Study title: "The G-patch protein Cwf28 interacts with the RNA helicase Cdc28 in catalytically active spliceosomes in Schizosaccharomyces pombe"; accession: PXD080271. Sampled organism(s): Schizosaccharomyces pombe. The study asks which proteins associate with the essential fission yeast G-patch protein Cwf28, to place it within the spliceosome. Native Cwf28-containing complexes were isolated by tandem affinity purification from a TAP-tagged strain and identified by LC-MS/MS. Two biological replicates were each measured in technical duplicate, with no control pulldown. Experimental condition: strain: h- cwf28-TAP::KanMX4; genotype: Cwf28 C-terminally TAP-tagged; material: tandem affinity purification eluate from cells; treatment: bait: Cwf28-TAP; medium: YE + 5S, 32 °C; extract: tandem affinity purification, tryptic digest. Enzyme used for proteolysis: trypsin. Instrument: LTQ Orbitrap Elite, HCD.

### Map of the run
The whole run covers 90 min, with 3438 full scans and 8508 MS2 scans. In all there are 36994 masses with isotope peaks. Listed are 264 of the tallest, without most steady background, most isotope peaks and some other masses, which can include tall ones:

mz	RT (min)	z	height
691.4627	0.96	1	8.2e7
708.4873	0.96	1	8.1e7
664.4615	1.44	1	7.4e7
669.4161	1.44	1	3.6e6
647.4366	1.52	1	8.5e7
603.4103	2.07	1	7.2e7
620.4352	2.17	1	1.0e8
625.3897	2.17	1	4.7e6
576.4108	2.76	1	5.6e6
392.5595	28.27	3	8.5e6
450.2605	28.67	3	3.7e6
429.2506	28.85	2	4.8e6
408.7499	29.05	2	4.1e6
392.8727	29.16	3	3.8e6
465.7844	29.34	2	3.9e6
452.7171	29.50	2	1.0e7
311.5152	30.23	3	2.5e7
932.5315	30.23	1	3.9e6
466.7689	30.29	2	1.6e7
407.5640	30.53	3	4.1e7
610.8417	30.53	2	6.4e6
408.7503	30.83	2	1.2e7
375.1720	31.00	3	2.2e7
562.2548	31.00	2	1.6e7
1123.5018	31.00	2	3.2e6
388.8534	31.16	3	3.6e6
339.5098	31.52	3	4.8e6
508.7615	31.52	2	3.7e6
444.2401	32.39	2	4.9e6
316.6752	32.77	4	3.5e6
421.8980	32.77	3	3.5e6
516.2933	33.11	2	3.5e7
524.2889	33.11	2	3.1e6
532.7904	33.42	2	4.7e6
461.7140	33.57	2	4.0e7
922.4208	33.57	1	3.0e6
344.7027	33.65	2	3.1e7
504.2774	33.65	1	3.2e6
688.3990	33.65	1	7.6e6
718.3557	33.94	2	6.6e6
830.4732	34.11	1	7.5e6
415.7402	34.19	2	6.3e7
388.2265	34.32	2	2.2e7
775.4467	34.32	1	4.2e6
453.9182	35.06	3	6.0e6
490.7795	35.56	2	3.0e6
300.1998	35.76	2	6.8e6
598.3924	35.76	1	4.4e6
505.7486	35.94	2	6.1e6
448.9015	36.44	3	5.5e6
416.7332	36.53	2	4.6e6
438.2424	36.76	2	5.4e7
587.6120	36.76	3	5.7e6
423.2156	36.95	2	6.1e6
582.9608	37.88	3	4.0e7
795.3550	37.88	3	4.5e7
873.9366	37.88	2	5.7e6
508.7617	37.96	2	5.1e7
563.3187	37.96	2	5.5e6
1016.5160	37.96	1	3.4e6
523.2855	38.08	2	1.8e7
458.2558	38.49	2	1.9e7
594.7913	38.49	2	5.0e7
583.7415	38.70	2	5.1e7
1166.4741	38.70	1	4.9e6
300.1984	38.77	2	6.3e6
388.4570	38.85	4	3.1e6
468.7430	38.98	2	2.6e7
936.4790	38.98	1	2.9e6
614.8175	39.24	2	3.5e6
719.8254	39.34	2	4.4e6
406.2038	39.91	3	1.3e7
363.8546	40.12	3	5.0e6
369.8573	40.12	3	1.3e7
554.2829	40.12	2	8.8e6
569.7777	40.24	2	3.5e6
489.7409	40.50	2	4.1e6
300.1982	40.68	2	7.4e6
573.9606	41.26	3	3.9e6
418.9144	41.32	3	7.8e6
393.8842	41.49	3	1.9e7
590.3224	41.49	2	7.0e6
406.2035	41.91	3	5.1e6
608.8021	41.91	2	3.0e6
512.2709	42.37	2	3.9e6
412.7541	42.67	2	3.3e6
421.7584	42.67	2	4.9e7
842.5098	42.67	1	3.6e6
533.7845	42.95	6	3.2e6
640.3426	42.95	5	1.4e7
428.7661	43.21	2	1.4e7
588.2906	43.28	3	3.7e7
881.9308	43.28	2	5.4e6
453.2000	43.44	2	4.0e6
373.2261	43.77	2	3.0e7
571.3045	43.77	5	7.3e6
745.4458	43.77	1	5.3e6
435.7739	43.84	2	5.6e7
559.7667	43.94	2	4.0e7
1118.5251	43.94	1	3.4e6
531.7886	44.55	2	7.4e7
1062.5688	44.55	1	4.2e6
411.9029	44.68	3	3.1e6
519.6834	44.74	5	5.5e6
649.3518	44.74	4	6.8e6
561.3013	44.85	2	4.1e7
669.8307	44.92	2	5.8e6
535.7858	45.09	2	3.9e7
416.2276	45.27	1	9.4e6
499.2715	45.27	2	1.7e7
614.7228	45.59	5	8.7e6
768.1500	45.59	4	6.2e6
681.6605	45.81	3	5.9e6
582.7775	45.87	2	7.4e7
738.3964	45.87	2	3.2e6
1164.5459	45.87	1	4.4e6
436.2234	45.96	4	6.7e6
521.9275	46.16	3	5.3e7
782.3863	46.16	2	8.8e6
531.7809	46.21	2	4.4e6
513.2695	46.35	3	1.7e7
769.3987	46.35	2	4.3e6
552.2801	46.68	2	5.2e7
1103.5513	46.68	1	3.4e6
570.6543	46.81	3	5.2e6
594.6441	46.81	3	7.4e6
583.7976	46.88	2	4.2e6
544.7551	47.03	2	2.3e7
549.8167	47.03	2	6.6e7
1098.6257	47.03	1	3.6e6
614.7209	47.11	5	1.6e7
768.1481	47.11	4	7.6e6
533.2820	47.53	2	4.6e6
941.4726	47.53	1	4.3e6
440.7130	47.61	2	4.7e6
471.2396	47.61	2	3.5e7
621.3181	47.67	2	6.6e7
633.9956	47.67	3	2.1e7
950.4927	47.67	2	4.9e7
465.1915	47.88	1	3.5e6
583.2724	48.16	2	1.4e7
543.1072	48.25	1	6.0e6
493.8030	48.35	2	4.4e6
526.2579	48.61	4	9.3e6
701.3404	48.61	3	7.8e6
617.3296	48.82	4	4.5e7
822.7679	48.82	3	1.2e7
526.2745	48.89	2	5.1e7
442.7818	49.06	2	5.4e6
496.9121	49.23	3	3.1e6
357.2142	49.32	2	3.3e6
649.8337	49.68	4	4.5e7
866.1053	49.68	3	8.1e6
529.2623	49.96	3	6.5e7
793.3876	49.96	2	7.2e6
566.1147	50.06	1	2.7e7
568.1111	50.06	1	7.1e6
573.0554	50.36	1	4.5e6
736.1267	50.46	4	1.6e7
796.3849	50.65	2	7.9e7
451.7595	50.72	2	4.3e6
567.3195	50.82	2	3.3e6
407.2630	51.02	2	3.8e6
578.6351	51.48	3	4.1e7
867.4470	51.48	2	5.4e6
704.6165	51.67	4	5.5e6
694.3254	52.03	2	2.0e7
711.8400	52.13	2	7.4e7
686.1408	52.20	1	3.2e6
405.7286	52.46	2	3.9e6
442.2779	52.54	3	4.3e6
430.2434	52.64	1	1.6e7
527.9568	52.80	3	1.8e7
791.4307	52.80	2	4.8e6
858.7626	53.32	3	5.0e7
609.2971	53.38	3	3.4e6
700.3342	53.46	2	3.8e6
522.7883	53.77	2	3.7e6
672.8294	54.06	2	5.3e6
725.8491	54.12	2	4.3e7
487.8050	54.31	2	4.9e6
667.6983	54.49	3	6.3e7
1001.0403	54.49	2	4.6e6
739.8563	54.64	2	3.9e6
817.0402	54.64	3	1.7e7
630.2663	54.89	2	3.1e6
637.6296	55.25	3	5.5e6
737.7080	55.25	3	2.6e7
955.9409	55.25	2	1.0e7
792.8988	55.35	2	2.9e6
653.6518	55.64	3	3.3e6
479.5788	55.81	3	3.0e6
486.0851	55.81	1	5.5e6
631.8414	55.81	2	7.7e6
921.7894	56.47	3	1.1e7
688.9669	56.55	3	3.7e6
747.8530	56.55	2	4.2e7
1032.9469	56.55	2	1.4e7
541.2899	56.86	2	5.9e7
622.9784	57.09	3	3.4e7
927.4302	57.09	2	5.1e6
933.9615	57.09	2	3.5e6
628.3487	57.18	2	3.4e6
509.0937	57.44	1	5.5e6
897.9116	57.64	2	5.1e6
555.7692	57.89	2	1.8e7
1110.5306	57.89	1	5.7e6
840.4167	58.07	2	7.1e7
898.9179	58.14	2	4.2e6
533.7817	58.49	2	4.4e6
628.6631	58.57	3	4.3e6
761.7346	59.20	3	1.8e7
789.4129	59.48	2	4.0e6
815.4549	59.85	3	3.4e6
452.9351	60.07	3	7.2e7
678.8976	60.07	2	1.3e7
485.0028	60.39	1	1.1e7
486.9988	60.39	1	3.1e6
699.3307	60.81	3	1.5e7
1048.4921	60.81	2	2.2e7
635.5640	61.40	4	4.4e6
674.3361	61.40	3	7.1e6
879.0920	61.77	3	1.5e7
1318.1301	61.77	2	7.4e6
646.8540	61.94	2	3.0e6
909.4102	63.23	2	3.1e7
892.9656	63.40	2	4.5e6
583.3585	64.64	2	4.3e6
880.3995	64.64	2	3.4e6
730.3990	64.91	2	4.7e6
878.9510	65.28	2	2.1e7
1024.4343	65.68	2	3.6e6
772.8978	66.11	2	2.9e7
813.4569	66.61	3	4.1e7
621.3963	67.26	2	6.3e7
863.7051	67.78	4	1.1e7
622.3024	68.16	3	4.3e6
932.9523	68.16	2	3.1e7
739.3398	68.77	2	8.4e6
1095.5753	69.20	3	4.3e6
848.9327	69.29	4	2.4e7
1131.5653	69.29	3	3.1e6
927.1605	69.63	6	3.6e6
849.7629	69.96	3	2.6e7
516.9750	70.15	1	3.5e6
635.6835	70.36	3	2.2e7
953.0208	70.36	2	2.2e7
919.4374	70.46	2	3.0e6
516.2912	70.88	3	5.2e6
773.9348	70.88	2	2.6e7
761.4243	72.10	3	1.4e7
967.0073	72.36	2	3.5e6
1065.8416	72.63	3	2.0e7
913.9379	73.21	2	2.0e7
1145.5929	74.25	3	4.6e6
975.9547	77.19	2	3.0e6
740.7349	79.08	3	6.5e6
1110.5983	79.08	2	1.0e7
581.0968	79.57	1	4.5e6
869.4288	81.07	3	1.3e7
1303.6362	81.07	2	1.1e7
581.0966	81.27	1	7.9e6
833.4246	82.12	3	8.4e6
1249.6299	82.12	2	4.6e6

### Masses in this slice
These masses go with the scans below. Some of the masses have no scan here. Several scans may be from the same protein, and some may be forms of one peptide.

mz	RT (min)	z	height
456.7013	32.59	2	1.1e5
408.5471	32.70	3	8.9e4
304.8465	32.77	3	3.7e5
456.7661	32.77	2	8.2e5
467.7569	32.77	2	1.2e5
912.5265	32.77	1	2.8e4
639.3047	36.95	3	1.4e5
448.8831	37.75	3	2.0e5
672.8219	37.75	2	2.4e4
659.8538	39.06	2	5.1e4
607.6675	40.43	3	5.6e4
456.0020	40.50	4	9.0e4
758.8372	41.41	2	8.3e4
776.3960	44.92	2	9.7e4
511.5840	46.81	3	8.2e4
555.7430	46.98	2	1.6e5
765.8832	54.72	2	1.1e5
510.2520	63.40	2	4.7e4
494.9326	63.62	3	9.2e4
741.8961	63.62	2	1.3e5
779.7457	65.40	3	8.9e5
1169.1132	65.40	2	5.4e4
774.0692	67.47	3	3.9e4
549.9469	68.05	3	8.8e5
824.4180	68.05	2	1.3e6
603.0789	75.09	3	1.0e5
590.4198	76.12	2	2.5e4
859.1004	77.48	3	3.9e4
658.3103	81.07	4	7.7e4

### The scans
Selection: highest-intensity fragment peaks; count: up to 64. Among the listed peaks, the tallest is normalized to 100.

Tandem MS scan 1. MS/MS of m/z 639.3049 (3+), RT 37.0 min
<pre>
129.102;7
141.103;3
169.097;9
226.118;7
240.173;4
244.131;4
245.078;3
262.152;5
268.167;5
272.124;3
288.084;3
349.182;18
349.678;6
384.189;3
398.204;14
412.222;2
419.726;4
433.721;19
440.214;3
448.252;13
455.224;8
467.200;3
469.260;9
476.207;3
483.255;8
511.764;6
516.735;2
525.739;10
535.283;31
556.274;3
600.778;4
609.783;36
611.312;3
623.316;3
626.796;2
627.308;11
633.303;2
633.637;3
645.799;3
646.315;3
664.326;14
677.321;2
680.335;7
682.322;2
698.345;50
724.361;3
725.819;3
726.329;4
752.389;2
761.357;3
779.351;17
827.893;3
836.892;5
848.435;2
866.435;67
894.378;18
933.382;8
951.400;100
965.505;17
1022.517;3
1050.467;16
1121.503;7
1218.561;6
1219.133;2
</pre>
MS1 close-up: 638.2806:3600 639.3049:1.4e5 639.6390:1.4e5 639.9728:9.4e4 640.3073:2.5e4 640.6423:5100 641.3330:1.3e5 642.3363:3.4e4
Fragment assignments: {"141.103": "internal-AP-CO", "169.097": "internal-AP", "226.118": "b2-H2O", "244.131": "b2", "245.078": "internal-DE", "262.152": "y2", "268.167": "internal-PAV", "272.124": "internal-VGD", "288.084": "internal-GDD", "349.182": "y3", "349.678": "b8^2", "384.189": "internal-PSAGA", "398.204": "b9^2", "433.721": "b10^2", "440.214": "internal-PAVGD", "448.252": "y4", "455.224": "internal-PSAGAA", "467.200": "y9-H2O^2", "476.207": "y9^2", "483.255": "b11^2", "511.764": "b12^2", "516.735": "y10-H2O^2", "525.739": "y10^2", "535.283": "y5", "556.274": "b6", "600.778": "y12-H2O^2", "609.783": "y12^2", "626.796": "b14^2", "627.308": "b7", "633.303": "precursor-H2O^3", "633.637": "precursor-NH3^3", "646.315": "y6-H2O", "664.326": "y6", "680.335": "b8-H2O", "698.345": "b8", "725.819": "b16-H2O^2", "779.351": "y7", "836.892": "y18^2", "848.435": "b10-H2O", "866.435": "b10", "894.378": "y8", "933.382": "y9-H2O", "951.400": "y9", "965.505": "b11", "1022.517": "b12", "1050.467": "y10", "1121.503": "y11", "1218.561": "y12"}
Interpretation: DKPSAGAAPAVGDDESVSSR, 98%

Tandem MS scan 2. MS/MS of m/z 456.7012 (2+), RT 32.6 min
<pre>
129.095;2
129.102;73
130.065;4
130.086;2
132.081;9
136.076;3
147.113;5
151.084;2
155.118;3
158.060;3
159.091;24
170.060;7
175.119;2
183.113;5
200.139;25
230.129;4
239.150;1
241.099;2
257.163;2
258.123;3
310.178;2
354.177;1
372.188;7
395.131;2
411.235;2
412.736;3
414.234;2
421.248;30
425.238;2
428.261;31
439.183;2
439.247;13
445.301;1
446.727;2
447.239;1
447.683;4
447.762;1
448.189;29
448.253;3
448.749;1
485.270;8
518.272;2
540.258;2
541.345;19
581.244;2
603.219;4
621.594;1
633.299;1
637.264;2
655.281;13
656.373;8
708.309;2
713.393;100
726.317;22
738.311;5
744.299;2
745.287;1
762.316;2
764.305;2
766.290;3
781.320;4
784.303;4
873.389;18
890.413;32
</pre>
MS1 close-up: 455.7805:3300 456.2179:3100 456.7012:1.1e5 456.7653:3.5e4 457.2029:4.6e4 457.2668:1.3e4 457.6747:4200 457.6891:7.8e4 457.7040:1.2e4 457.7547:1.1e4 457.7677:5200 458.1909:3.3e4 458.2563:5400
Fragment assignments: {"129.102": "y1-H2O", "130.086": "y1-NH3", "136.076": "Imm-Y", "147.113": "y1", "159.091": "Imm-W", "230.129": "a2", "258.123": "b2", "310.178": "y2", "395.131": "b3", "447.239": "y3", "448.189": "precursor-NH3^2", "518.272": "y4", "637.264": "y5-H2O", "655.281": "y5", "708.309": "y6-H2O", "726.317": "y6", "766.290": "b6"}
Interpretation: WADAHYK and a sodium ion in place of a proton (+21.982 Da), position not fixed by the fragments, 75% or anything else, 25%

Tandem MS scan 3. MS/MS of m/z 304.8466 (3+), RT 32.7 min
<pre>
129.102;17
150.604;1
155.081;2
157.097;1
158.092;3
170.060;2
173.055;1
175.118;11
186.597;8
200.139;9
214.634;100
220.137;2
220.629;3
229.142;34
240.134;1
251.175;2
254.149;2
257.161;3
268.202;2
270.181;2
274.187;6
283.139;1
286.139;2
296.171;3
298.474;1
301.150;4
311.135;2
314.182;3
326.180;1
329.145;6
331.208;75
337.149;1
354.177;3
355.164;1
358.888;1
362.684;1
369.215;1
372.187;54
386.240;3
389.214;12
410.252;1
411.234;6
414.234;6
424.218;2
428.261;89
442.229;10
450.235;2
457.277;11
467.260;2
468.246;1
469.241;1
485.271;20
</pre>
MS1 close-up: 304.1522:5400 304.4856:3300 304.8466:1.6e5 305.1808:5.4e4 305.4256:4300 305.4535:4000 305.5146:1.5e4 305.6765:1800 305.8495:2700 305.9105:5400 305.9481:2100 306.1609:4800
Fragment assignments: {"129.102": "internal-GV-CO", "155.081": "internal-PG", "157.097": "internal-GV", "158.092": "y1-NH3", "173.055": "internal-GD", "175.118": "y1", "186.597": "b4^2", "200.139": "b2", "214.634": "y4^2", "240.134": "b3-NH3", "254.149": "internal-PGV", "257.161": "b3", "274.187": "y2", "286.139": "internal-GDI", "301.150": "internal-KGD", "314.182": "y3-NH3", "331.208": "y3", "354.177": "b4-H2O", "355.164": "b4-NH3", "372.187": "b4", "410.252": "y4-H2O", "411.234": "y4-NH3", "414.234": "internal-KGDI", "428.261": "y4", "457.277": "a5", "467.260": "b5-H2O", "468.246": "b5-NH3", "485.271": "b5"}
Interpretation: AKGDIPGVR, 98%

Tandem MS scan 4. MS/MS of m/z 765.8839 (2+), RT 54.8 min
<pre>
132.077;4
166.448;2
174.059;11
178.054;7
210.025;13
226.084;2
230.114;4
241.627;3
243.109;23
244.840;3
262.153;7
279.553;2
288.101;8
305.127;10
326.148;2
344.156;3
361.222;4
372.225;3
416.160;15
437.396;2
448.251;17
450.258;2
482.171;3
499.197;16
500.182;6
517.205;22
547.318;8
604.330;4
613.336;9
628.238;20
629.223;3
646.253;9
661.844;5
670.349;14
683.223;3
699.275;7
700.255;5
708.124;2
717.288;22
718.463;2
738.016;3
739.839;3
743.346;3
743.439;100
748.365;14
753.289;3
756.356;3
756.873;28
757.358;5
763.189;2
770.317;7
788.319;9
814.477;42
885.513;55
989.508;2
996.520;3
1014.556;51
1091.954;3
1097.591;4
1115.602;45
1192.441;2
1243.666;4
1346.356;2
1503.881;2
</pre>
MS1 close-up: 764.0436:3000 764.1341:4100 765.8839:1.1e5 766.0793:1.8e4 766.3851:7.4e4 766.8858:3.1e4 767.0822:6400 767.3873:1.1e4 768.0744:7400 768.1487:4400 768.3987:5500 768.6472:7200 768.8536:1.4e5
Fragment assignments: {"174.059": "b1", "230.114": "internal-QT", "243.109": "internal-NQ", "262.153": "y2", "288.101": "b2", "326.148": "internal-NQT-H2O", "344.156": "internal-NQT", "361.222": "y3", "372.225": "y7^2", "416.160": "b3", "448.251": "y4", "499.197": "b4-H2O", "500.182": "b4-NH3", "517.205": "b4", "547.318": "y5", "613.336": "y12-H2O^2", "628.238": "b5-H2O", "629.223": "b5-NH3", "646.253": "b5", "670.349": "y13-H2O^2", "699.275": "b6-H2O", "700.255": "b6-NH3", "717.288": "b6", "743.439": "y7", "756.873": "precursor-H2O^2", "757.358": "precursor-NH3^2", "770.317": "b7-H2O", "788.319": "b7", "814.477": "y8", "885.513": "y9", "1014.556": "y10", "1097.591": "y11-H2O", "1115.602": "y11", "1243.666": "y12"}
Interpretation: (+42.01)-MNQTEAAPVVSVSR, 99%

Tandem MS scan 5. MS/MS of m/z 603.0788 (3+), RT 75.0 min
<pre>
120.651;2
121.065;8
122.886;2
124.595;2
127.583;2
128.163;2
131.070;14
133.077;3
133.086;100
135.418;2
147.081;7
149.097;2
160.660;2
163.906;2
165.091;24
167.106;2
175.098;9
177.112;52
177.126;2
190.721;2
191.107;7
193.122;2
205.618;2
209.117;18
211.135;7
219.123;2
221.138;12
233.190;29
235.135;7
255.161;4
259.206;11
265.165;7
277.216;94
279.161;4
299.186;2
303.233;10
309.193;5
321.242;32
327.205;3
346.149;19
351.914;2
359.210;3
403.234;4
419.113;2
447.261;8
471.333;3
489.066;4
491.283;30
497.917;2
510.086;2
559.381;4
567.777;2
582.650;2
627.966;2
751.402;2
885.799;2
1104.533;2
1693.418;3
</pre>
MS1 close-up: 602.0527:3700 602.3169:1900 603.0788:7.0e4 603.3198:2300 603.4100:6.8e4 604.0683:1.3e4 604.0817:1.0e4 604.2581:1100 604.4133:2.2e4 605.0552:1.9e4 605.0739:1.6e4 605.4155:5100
Fragment assignments: no ion series assigned
Interpretation: no peptide assigned

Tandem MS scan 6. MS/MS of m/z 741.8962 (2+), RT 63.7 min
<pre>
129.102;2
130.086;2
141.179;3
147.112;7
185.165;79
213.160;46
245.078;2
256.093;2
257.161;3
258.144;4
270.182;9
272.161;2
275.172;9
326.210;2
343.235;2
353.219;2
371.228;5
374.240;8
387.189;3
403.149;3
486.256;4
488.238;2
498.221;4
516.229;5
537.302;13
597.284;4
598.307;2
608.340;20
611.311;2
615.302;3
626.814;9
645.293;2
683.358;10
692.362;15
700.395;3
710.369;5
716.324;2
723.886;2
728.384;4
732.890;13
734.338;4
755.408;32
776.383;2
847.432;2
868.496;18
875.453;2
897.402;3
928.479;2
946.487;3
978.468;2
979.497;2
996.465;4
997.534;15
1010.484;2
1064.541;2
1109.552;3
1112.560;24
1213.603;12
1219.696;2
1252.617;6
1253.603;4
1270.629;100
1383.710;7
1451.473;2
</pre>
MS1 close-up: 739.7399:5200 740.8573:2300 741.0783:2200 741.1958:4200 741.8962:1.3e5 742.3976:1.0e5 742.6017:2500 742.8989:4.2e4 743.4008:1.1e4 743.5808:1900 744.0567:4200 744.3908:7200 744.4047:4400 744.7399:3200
Fragment assignments: {"129.102": "y1-H2O", "130.086": "y1-NH3", "147.112": "y1", "185.165": "a2", "213.160": "b2", "245.078": "internal-DE", "257.161": "y2-H2O", "258.144": "y2-NH3", "270.182": "b3", "272.161": "internal-LGT", "275.172": "y2", "343.235": "a4", "353.219": "b4-H2O", "371.228": "b4", "374.240": "y3", "387.189": "internal-LGTD", "486.256": "b5", "537.302": "y4", "597.284": "b6-H2O", "598.307": "y10-H2O^2", "608.340": "y5", "615.302": "b6", "626.814": "y11-H2O^2", "683.358": "y12-H2O^2", "692.362": "y12^2", "710.369": "b7-H2O", "728.384": "b7", "732.890": "precursor-H2O^2", "755.408": "y6", "868.496": "y7", "875.453": "b8", "928.479": "b9-H2O", "946.487": "b9", "997.534": "y8", "1109.552": "b10", "1112.560": "y9", "1213.603": "y10", "1252.617": "y11-H2O", "1253.603": "y11-NH3", "1270.629": "y11", "1383.710": "y12"}
Interpretation: VLGTDELFAYVQK, 99%

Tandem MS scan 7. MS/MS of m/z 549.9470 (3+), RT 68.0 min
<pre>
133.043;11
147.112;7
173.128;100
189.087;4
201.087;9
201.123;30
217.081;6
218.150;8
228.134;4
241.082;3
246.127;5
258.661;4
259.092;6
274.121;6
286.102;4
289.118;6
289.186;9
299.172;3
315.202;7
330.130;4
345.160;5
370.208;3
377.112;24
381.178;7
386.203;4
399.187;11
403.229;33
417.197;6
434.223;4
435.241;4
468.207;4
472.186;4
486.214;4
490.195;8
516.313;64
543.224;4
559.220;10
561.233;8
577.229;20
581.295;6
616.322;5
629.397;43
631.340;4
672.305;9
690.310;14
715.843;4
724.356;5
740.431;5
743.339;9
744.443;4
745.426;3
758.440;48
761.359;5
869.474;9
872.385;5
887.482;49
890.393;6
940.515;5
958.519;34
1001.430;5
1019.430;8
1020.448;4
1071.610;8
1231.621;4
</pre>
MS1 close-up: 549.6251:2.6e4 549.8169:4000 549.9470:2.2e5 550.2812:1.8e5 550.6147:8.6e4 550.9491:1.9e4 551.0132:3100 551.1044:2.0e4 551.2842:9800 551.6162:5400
Fragment assignments: {"133.043": "Imm-C(cam)", "147.112": "y1", "173.128": "a2", "189.087": "internal-SE-CO", "201.087": "internal-AE", "201.123": "b2", "217.081": "internal-SE", "218.150": "y2", "228.134": "internal-IN", "241.082": "internal-EE-H2O", "246.127": "internal-C(+57.02)L-CO", "258.661": "y5^2", "259.092": "internal-EE", "274.121": "internal-C(+57.02)L", "289.186": "y3", "299.172": "internal-INA", "315.202": "y6^2", "330.130": "internal-AEE", "345.160": "internal-C(+57.02)LA", "370.208": "internal-INAA", "377.112": "internal-SEC(+57.02)", "386.203": "y4-NH3", "399.187": "b4-H2O", "403.229": "y4", "417.197": "b4", "435.241": "y8-H2O^2", "490.195": "internal-ISEC(+57.02)", "516.313": "y5", "559.220": "b5-H2O", "577.229": "b5", "616.322": "y11^2", "629.397": "y6", "672.305": "b6-H2O", "690.310": "b6", "715.843": "y13-NH3^2", "724.356": "y13^2", "740.431": "y7-H2O", "743.339": "b7-H2O", "758.440": "y7", "761.359": "b7", "869.474": "y8-H2O", "872.385": "b8-H2O", "887.482": "y8", "890.393": "b8", "940.515": "y9-H2O", "958.519": "y9", "1001.430": "b9-H2O", "1019.430": "b9", "1071.610": "y10", "1231.621": "y11"}
Interpretation: SISEC(+57.02)LAEEIINAAK, 99%

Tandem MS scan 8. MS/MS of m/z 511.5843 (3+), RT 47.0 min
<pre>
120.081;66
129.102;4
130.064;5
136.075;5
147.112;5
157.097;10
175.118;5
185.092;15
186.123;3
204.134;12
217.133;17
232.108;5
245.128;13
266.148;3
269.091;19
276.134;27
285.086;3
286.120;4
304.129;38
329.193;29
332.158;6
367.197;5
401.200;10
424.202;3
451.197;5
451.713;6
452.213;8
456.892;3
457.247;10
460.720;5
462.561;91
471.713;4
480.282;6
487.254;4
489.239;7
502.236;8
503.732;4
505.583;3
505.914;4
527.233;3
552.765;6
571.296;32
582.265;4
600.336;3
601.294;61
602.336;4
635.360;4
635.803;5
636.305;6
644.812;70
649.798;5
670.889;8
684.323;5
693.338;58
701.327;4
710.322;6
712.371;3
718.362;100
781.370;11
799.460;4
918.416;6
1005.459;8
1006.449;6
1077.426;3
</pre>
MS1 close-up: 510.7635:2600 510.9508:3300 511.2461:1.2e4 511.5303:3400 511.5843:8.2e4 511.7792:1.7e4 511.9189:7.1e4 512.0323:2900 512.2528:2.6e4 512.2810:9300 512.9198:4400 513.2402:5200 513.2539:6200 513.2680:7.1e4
Fragment assignments: {"120.081": "Imm-F", "129.102": "y1-H2O", "136.075": "Imm-Y", "147.112": "y1", "157.097": "internal-PS-CO", "185.092": "internal-PS", "186.123": "y2-H2O", "204.134": "y2", "217.133": "a2", "245.128": "b2", "332.158": "b3", "367.197": "y3", "401.200": "y11^3", "460.720": "b9-H2O^2", "462.561": "y13^3", "480.282": "y4", "505.583": "precursor-H2O^3", "505.914": "precursor-NH3^3", "527.233": "b10^2", "552.765": "y10^2", "601.294": "y11^2", "635.803": "y12-H2O^2", "636.305": "y12-NH3^2", "644.812": "y12^2", "684.323": "y13-H2O^2", "693.338": "y13^2", "710.322": "y6", "781.370": "y7", "918.416": "y8", "1005.459": "y9"}
Interpretation: FPSPVSHADDLYGK, 99%

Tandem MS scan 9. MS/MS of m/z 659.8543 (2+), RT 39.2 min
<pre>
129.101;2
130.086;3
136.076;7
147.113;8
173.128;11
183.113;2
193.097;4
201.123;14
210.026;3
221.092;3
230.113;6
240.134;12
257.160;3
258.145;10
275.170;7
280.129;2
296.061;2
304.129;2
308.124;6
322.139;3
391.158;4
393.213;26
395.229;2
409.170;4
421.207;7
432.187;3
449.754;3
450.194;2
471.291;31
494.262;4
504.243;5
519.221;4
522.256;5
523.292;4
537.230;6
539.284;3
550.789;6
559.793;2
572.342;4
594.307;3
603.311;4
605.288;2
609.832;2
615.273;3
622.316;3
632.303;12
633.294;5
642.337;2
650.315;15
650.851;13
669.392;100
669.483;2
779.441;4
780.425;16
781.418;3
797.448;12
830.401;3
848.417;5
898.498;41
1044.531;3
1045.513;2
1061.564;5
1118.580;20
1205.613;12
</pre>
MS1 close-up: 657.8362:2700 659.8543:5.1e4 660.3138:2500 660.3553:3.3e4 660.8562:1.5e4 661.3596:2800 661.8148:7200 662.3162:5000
Fragment assignments: {"129.101": "y1-H2O", "130.086": "y1-NH3", "136.076": "Imm-Y", "147.113": "y1", "173.128": "a2", "183.113": "b2-H2O", "193.097": "internal-GY-CO", "201.123": "b2", "221.092": "internal-GY", "230.113": "internal-TQ", "240.134": "b3-H2O", "257.160": "y2-H2O", "258.145": "b3", "275.170": "y2", "304.129": "internal-GYT-H2O", "308.124": "internal-SGY", "322.139": "internal-GYT", "393.213": "a4", "395.229": "internal-PTPV", "409.170": "internal-SGYT", "421.207": "b4", "449.754": "y8^2", "471.291": "y4", "494.262": "a5", "504.243": "b5-H2O", "522.256": "b5", "550.789": "y10-H2O^2", "559.793": "y10^2", "572.342": "y5", "594.307": "y11-H2O^2", "603.311": "y11^2", "622.316": "a6", "632.303": "b6-H2O", "633.294": "b6-NH3", "650.315": "b6", "650.851": "precursor-H2O^2", "669.392": "y6", "779.441": "y7-H2O", "780.425": "y7-NH3", "797.448": "y7", "830.401": "b8-H2O", "848.417": "b8", "898.498": "y8", "1044.531": "b10", "1061.564": "y9", "1118.580": "y10", "1205.613": "y11"}
Interpretation: LSGYTQPTPVQK, 99%

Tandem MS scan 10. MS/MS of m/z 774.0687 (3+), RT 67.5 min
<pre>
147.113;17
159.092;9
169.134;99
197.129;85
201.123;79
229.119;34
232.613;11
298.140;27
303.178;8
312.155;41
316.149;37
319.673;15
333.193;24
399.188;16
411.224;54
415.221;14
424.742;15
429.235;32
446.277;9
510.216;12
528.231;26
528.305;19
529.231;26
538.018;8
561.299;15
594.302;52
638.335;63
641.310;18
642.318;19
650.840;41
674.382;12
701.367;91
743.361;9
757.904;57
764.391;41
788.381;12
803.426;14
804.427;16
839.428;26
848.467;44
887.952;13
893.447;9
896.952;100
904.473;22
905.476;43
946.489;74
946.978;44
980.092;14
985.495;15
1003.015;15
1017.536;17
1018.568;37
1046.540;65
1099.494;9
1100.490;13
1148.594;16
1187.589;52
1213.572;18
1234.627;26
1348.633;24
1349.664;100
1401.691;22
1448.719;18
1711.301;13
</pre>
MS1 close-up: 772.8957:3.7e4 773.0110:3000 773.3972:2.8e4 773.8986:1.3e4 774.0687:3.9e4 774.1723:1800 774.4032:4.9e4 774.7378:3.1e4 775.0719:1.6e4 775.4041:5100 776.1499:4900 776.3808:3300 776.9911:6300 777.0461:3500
Fragment assignments: {"201.123": "a2", "229.119": "b2", "298.140": "b3-H2O", "303.178": "y3", "316.149": "b3", "319.673": "y6^2", "411.224": "b4-H2O", "415.221": "internal-SLVD", "424.742": "y8^2", "429.235": "b4", "528.305": "b5", "594.302": "y12^2", "638.335": "y6", "642.318": "y13-NH3^2", "650.840": "y13^2", "701.367": "y14^2", "757.904": "y15^2", "788.381": "b7-H2O", "839.428": "y16^2", "848.467": "y8", "887.952": "y17-H2O^2", "896.952": "y17^2", "946.489": "y18^2", "1003.015": "y19^2", "1046.540": "y20^2", "1187.589": "y12"}
Interpretation: DISLVDYITIGN(-17.03)GQPLPHTAGR, 45% or DISLVDYITIGNGQ(-17.03)PLPHTAGR, 25% or anything else, 30%
Positional isomers that this scan does not fully resolve.

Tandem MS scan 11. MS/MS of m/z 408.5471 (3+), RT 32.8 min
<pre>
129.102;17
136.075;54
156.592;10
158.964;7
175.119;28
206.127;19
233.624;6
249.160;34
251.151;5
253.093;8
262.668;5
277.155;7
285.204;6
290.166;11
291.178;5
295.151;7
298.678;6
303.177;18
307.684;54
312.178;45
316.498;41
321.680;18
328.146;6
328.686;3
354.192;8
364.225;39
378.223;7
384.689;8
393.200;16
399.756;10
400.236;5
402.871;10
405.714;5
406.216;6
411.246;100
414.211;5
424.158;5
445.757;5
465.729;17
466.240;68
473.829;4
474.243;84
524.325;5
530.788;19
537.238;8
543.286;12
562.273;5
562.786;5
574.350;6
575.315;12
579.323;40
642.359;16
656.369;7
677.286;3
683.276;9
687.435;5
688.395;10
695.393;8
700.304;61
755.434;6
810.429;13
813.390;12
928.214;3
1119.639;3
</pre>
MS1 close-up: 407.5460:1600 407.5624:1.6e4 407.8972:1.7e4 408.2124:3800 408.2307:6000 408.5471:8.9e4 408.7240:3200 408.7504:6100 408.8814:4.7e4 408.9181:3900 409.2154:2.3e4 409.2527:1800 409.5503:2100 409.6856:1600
Fragment assignments: {"136.075": "Imm-Y", "156.592": "y2^2", "175.119": "y1", "206.127": "y3^2", "249.160": "a2", "251.151": "internal-LH", "253.093": "internal-HD", "262.668": "y4^2", "277.155": "b2", "291.178": "y5^2", "295.151": "y2-NH3", "312.178": "y2", "316.498": "y8^3", "354.192": "y9^3", "402.871": "precursor-NH3^3", "405.714": "y7^2", "411.246": "y3", "414.211": "b3", "424.158": "internal-HDNG", "465.729": "y8-NH3^2", "474.243": "y8^2", "524.325": "y4", "530.788": "y9^2", "683.276": "b6-NH3", "695.393": "y6", "700.304": "b6", "813.390": "b7"}
Interpretation: YLHDNGIVHR, 99%

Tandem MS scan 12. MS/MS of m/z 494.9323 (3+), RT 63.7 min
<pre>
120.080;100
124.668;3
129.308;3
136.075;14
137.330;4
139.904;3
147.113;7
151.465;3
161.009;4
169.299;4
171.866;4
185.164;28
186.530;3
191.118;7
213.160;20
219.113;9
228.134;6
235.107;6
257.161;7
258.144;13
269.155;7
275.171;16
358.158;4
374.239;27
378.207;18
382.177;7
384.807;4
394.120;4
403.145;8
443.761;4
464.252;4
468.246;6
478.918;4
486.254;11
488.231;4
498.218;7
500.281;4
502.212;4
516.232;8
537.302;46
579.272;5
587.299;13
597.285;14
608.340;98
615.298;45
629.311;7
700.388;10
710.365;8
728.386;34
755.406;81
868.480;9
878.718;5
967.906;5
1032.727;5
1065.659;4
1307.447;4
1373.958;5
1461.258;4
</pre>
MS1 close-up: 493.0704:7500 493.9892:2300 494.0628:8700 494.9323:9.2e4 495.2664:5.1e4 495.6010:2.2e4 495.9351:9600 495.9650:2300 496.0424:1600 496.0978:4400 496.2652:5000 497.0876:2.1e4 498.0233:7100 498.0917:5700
The same neutral mass as scan 6, at another charge and at about the same time. Recurring here: that scan's b6, b7, y1, y2, y3, y4, y5 and y6.
Fragment assignments: {"120.080": "Imm-F", "136.075": "Imm-Y", "147.113": "y1", "185.164": "a2", "191.118": "internal-FA-CO", "213.160": "b2", "219.113": "internal-FA", "228.134": "internal-VQ", "235.107": "internal-AY", "257.161": "y2-H2O", "258.144": "y2-NH3", "269.155": "y4^2", "275.171": "y2", "358.158": "internal-DEL", "374.239": "y3", "378.207": "y6^2", "382.177": "internal-FAY", "403.145": "internal-GTDE", "468.246": "b5-H2O", "486.254": "b5", "537.302": "y4", "587.299": "a6", "597.285": "b6-H2O", "608.340": "y5", "615.298": "b6", "700.388": "a7", "710.365": "b7-H2O", "728.386": "b7", "755.406": "y6"}
Interpretation: VLGTDELFAYVQK, 99%

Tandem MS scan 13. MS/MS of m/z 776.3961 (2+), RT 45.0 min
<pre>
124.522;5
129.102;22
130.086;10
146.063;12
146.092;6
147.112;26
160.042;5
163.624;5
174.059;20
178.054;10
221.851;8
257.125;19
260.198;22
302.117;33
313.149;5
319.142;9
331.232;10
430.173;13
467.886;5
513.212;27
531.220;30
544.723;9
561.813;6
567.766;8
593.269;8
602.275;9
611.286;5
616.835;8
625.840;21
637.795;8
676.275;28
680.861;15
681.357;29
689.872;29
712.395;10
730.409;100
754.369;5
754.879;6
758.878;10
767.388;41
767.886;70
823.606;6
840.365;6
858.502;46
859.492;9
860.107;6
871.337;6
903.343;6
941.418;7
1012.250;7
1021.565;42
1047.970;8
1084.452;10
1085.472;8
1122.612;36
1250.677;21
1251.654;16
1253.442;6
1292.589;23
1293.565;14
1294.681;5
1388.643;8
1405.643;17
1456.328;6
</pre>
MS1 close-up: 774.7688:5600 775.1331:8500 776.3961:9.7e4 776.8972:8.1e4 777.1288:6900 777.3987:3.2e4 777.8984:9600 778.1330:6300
Fragment assignments: {"129.102": "y1-H2O", "130.086": "y1-NH3", "146.063": "a1", "147.112": "y1", "174.059": "b1", "257.125": "internal-QQ", "260.198": "y2", "302.117": "b2", "313.149": "internal-PNT", "331.232": "y3", "430.173": "b3", "513.212": "b4-H2O", "531.220": "b4", "561.813": "y10^2", "567.766": "b9^2", "602.275": "b10-H2O^2", "611.286": "b10^2", "616.835": "y11-H2O^2", "625.840": "y11^2", "637.795": "b11-H2O^2", "676.275": "b5-H2O", "680.861": "y12-H2O^2", "681.357": "y12-NH3^2", "689.872": "y12^2", "712.395": "y7-H2O", "730.409": "y7", "767.388": "precursor-H2O^2", "767.886": "precursor-NH3^2", "858.502": "y8", "1021.565": "y9", "1122.612": "y10", "1250.677": "y11", "1292.589": "b11", "1388.643": "b12-NH3"}
Interpretation: (+42.01)-MQQTYKPNTSALK, 99%

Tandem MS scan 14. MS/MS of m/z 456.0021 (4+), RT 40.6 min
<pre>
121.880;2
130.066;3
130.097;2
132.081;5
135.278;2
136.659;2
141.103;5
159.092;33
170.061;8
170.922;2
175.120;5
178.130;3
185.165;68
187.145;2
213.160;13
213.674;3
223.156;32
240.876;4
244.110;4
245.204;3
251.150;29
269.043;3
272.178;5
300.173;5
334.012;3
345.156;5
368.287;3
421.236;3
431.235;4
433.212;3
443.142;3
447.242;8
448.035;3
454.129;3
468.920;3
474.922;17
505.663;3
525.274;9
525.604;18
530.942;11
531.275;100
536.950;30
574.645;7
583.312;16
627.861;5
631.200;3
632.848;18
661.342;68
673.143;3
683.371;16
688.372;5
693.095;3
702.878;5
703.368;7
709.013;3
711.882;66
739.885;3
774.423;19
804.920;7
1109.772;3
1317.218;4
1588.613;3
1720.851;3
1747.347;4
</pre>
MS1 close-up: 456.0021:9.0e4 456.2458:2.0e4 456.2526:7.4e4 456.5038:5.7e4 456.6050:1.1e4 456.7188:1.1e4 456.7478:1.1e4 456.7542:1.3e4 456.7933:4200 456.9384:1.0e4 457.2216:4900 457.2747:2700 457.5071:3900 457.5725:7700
Fragment assignments: {"159.092": "Imm-W", "175.120": "y1", "185.165": "a2", "213.160": "b2", "244.110": "internal-WG", "272.178": "internal-IW-CO", "300.173": "internal-IW", "345.156": "internal-WGT", "431.235": "y16^4", "474.922": "y14^3", "536.950": "y15^3", "574.645": "y16^3", "583.312": "y11^2", "632.848": "y12^2", "683.371": "y13^2", "688.372": "y7", "702.878": "y14-H2O^2", "703.368": "y14-NH3^2", "711.882": "y14^2", "804.920": "y15^2"}
Interpretation: VIWGTVSRPHGNSGVVR, 99%

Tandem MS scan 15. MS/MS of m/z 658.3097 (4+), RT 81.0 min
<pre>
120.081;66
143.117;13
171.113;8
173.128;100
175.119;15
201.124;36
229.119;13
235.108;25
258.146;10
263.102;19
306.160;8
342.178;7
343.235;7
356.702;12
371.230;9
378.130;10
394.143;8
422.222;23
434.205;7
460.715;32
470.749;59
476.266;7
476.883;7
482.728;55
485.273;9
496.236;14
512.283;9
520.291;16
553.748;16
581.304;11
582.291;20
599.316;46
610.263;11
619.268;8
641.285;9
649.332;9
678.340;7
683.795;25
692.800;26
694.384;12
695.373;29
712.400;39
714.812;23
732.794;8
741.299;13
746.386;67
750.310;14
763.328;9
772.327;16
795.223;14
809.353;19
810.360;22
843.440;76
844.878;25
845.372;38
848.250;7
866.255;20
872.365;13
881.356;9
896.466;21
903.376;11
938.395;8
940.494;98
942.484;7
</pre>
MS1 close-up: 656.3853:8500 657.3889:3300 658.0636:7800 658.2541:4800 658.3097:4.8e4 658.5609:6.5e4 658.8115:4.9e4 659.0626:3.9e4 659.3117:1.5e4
Fragment assignments: no ion series assigned
Interpretation: no peptide assigned

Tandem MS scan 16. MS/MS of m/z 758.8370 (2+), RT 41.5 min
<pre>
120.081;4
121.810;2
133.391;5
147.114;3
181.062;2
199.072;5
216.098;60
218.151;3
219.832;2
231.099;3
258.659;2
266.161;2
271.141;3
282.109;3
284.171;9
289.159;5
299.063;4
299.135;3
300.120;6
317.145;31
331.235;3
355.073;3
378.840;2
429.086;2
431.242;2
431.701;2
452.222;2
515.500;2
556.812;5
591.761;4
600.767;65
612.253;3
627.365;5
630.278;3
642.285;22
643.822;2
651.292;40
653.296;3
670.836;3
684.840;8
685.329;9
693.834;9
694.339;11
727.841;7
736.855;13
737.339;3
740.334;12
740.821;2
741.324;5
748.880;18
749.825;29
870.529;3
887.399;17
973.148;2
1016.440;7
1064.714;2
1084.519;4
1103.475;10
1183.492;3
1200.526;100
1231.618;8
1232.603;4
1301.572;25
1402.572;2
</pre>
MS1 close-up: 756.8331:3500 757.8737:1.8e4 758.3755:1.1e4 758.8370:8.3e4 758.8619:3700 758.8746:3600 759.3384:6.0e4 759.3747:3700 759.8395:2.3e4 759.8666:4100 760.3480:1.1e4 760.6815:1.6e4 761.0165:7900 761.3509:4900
Fragment assignments: {"120.081": "Imm-F", "199.072": "b2-NH3", "216.098": "b2", "289.159": "y3", "299.135": "b3-H2O", "300.120": "b3-NH3", "317.145": "b3", "452.222": "y4", "591.761": "y11-H2O^2", "600.767": "y11^2", "612.253": "b6-H2O", "630.278": "b6", "642.285": "y12-H2O^2", "651.292": "y12^2", "653.296": "y6", "740.334": "y7", "749.825": "precursor-H2O^2", "887.399": "y8", "1016.440": "y9", "1103.475": "y10", "1183.492": "y11-NH3", "1200.526": "y11", "1301.572": "y12"}
Interpretation: SQTPSEFSSNYGGR, 99%

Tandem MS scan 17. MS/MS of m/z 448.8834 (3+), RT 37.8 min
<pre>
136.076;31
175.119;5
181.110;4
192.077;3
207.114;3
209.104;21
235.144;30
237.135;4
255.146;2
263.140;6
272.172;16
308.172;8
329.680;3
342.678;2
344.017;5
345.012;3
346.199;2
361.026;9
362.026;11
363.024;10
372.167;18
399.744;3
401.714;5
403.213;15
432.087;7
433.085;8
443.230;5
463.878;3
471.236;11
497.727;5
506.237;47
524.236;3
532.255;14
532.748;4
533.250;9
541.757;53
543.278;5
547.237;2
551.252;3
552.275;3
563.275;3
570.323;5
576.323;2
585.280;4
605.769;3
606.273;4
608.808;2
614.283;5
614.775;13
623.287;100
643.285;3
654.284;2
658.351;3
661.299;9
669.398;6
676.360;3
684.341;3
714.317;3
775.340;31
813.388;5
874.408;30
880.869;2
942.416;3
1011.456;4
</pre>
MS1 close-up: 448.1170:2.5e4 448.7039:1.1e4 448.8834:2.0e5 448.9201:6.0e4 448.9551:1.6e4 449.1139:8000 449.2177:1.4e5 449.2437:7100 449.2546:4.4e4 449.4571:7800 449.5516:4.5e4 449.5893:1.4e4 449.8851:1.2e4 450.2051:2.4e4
Fragment assignments: {"136.076": "Imm-Y", "175.119": "y1", "181.110": "internal-AH-CO", "209.104": "internal-AH", "235.144": "a2", "237.135": "internal-HV", "255.146": "y2-NH3", "263.140": "b2", "272.172": "y2", "308.172": "internal-AHV", "342.678": "b6^2", "372.167": "internal-YAH", "403.213": "y3", "471.236": "b4", "497.727": "y8-NH3^2", "506.237": "y8^2", "532.255": "y4", "532.748": "y9-H2O^2", "541.757": "y9^2", "614.283": "y10-H2O^2", "614.775": "y10-NH3^2", "623.287": "y10^2", "643.285": "y5-H2O", "661.299": "y5", "684.341": "b6", "775.340": "y6", "813.388": "b7", "874.408": "y7"}
Interpretation: VYAHVNEEMPR, 99%

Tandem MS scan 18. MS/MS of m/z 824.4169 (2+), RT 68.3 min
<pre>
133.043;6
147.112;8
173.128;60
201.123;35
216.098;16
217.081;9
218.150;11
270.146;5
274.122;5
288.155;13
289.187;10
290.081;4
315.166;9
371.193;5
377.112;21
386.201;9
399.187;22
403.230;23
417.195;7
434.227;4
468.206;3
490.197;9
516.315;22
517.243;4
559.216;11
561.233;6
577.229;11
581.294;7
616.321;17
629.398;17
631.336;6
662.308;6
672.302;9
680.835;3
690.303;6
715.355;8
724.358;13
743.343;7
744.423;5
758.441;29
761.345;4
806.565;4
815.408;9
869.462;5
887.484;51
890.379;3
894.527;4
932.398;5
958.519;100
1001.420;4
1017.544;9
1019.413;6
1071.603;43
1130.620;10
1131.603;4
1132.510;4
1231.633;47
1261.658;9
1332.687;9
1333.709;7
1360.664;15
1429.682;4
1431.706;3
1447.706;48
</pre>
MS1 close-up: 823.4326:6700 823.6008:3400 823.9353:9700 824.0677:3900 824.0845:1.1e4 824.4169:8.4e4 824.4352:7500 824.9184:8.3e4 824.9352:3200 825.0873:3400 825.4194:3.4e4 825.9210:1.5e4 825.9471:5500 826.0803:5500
The same neutral mass as scan 7, at another charge and at about the same time. Recurring here: scan 7's y6, y7, y8, y9, y10, y11, y11^2 and y13^2.
Fragment assignments: {"133.043": "Imm-C(cam)", "147.112": "y1", "173.128": "a2", "201.123": "b2", "217.081": "internal-SE", "218.150": "y2", "270.146": "b3-H2O", "274.122": "internal-C(+57.02)L", "288.155": "b3", "289.187": "y3", "290.081": "internal-EC(+57.02)", "377.112": "internal-SEC(+57.02)", "386.201": "y4-NH3", "399.187": "b4-H2O", "403.230": "y4", "417.195": "b4", "490.197": "internal-ISEC(+57.02)", "516.315": "y5", "559.216": "b5-H2O", "577.229": "b5", "616.321": "y11^2", "629.398": "y6", "672.302": "b6-H2O", "680.835": "y12^2", "715.355": "y13-H2O^2", "724.358": "y13^2", "743.343": "b7-H2O", "758.441": "y7", "761.345": "b7", "815.408": "precursor-H2O^2", "869.462": "y8-H2O", "887.484": "y8", "958.519": "y9", "1001.420": "b9-H2O", "1071.603": "y10", "1132.510": "b10", "1231.633": "y11", "1360.664": "y12", "1447.706": "y13"}
Interpretation: SISEC(+57.02)LAEEIINAAK, 99%

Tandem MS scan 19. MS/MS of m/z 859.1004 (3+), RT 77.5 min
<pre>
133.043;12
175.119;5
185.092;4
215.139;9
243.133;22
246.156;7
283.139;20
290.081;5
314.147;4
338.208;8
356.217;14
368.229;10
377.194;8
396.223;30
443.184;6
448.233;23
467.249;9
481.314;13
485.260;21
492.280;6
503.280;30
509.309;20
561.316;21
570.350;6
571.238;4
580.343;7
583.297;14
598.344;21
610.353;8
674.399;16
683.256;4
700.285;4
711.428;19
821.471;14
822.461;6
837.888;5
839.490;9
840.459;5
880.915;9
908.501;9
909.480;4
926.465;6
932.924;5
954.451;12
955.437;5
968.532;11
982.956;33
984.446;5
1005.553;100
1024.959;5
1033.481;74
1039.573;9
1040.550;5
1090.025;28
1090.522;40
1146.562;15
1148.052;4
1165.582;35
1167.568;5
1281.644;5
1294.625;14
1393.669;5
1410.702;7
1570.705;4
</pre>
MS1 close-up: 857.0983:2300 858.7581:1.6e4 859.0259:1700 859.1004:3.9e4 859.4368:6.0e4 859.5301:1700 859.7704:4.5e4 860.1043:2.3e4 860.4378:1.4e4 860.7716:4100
Fragment assignments: {"133.043": "Imm-C(cam)", "175.119": "y1", "185.092": "internal-PS", "215.139": "a2", "243.133": "b2", "246.156": "y2", "290.081": "internal-EC(+57.02)", "314.147": "internal-ANQ", "338.208": "b3-H2O", "356.217": "b3", "377.194": "y3", "448.233": "y4", "467.249": "b4-H2O", "485.260": "b4", "503.280": "y9^2", "561.316": "y5", "570.350": "a5", "583.297": "y10^2", "598.344": "b5", "674.399": "y6", "711.428": "b6", "821.471": "y7", "822.461": "b7-NH3", "839.490": "b7", "908.501": "y8", "968.532": "b8", "1005.553": "y9", "1039.573": "b9", "1165.582": "y10", "1294.625": "y11", "1393.669": "b12-NH3", "1410.702": "b12"}
Interpretation: ELIELLQEANQEC(+57.02)PSFLIAMAR, 99%

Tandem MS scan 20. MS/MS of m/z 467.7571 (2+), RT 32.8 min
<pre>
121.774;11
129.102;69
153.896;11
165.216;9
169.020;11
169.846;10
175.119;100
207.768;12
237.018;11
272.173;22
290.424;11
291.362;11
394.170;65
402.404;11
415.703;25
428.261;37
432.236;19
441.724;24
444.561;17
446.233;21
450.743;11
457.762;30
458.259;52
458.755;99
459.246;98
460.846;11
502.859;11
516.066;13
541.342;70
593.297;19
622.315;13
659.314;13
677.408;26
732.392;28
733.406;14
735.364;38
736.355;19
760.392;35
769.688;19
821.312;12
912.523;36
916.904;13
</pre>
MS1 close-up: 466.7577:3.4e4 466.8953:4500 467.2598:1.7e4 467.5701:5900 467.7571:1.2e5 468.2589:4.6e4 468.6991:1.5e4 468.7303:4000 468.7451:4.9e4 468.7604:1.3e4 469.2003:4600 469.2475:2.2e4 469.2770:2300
Against scan 3, the neutral mass is about 21.98 Da heavier. Shared peaks include scan 3's y1 and y4. Moved by the same mass: that scan's b4 to 394.170.
Fragment assignments: {"175.119": "y1", "394.170": "b4", "428.261": "y4", "432.236": "y8^2", "458.755": "precursor-H2O^2", "459.246": "precursor-NH3^2", "541.342": "y5", "732.392": "a8", "735.364": "y7", "760.392": "b8"}
Interpretation: AKGDIPGVR plus a sodium ion in place of a proton (+21.982 Da), site not determined, 90%

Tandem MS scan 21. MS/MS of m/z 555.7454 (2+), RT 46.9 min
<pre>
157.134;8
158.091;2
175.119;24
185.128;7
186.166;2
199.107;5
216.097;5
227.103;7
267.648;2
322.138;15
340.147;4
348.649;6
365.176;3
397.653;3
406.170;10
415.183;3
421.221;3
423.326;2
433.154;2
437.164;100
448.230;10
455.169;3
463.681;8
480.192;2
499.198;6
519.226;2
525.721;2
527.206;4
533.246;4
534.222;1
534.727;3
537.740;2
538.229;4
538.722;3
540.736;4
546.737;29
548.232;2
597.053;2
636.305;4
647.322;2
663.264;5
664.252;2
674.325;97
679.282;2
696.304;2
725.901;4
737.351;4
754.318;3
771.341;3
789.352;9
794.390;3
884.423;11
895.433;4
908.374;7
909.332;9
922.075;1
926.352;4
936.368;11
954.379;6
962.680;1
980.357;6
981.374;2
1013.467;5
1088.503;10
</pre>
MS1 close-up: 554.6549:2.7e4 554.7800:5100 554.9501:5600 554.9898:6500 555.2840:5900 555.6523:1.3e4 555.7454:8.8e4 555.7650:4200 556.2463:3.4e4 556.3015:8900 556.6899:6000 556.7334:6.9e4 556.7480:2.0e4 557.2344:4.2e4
Fragment assignments: no ion series assigned
Interpretation: no confident match

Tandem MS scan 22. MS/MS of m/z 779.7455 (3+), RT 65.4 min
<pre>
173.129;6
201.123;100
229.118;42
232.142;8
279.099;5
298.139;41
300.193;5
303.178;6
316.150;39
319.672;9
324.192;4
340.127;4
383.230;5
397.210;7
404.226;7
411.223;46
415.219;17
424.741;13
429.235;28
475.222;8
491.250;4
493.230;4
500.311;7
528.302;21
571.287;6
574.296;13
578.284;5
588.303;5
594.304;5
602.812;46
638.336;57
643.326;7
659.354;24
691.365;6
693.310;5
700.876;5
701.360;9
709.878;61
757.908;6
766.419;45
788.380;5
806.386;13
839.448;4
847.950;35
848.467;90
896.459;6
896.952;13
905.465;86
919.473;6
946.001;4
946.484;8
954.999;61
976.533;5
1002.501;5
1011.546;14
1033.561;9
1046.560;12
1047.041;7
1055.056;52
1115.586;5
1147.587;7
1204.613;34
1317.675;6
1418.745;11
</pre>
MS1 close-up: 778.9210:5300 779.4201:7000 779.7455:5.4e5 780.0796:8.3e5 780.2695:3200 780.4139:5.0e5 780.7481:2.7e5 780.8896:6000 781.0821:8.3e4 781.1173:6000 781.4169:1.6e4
Fragment assignments: {"201.123": "a2", "229.118": "b2", "232.142": "y2", "279.099": "internal-DY", "298.139": "b3-H2O", "300.193": "internal-SLV", "303.178": "y3", "316.150": "b3", "319.672": "y6^2", "404.226": "y4", "411.223": "b4-H2O", "415.219": "internal-SLVD", "424.741": "y8^2", "429.235": "b4", "491.250": "internal-LVDY", "493.230": "internal-DYIT", "500.311": "a5", "528.302": "b5", "574.296": "y11^2", "594.304": "y12-NH3^2", "602.812": "y12^2", "638.336": "y6", "643.326": "b6", "659.354": "y13^2", "700.876": "y14-H2O^2", "701.360": "y14-NH3^2", "709.878": "y14^2", "757.908": "y15-NH3^2", "766.419": "y15^2", "788.380": "b7-H2O", "806.386": "b7", "847.950": "y16^2", "848.467": "y8", "896.459": "y17-H2O^2", "896.952": "y17-NH3^2", "905.465": "y17^2", "919.473": "b8", "946.001": "y18-H2O^2", "946.484": "y18-NH3^2", "954.999": "y18^2", "976.533": "y9", "1011.546": "y19^2", "1033.561": "y10", "1055.056": "y20^2", "1147.587": "y11", "1204.613": "y12", "1418.745": "y14"}
Interpretation: DISLVDYITIGNGQPLPHTAGR, 99%

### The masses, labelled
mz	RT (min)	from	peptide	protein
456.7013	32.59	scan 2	WADAHYK with a sodium ion in place of a proton (+21.982 Da) (unlocalised) (uncertain)	rps23, if the peptide is right
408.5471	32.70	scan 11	YLHDNGIVHR	cmk1
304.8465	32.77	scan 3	AKGDIPGVR	rps23
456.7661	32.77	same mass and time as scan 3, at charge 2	AKGDIPGVR	rps23
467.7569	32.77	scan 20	AKGDIPGVR, carrying a sodium ion in place of a proton (+21.982 Da) at an undetermined site	rps23
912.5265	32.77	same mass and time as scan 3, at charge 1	AKGDIPGVR	rps23
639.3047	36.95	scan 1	DKPSAGAAPAVGDDESVSSR	ded1
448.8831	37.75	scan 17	VYAHVNEEMPR	cka1
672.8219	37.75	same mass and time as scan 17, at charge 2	VYAHVNEEMPR	cka1
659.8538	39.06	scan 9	LSGYTQPTPVQK	ded1
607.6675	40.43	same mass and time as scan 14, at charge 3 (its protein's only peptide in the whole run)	VIWGTVSRPHGNSGVVR	rpl35b (rests on one peptide)
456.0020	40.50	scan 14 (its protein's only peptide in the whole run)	VIWGTVSRPHGNSGVVR	rpl35b (rests on one peptide)
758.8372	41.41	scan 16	SQTPSEFSSNYGGR	ded1
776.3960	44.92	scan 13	(+42.01)-MQQTYKPNTSALK	cmk1
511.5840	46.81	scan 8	FPSPVSHADDLYGK	rpl101
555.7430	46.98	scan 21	unknown	-
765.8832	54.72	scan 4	(+42.01)-MNQTEAAPVVSVSR	cka1
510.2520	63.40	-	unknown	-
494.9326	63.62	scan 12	VLGTDELFAYVQK	cka1
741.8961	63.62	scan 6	VLGTDELFAYVQK	cka1
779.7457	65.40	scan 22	DISLVDYITIGNGQPLPHTAGR	rps5 (or a close relative)
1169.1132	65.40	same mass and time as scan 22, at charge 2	DISLVDYITIGNGQPLPHTAGR	rps5 (or a close relative)
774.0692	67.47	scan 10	DISLVDYITIGN(-17.03)GQPLPHTAGR (only a guess)	rps5 (or a close relative), if the peptide is right
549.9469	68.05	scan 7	SISEC(+57.02)LAEEIINAAK	rps5 (or a close relative)
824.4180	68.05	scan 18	SISEC(+57.02)LAEEIINAAK	rps5 (or a close relative)
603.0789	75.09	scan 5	unknown	-
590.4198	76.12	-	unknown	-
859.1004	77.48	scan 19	ELIELLQEANQEC(+57.02)PSFLIAMAR	ded1
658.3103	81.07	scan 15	unknown	-

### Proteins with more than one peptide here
- Scans 1, 9, 16 and 19: 4 peptides of ATP-dependent RNA helicase ded1 (ded1, O13370). These scans cover residues 37-56, 61-74, 186-197 and 544-565 of its 636 residues.
- Scans 4, 6, 12 and 17: 3 peptides of Casein kinase II subunit alpha (cka1, P40231). These scans cover residues 1-25 and 252-264 of its 332 residues.
- Scans 7, 18 and 22: 2 peptides of Small ribosomal subunit protein uS7A (rps5, O14277). These scans cover residues 33-54 and 167-181 of its 203 residues. Each could also come from a close relative. Scan 10 may belong here too.
- Scans 11 and 13: 2 peptides of Calcium/calmodulin-dependent protein kinase type I (cmk1, Q9P7I2). These scans cover residues 1-13 and 144-153 of its 335 residues.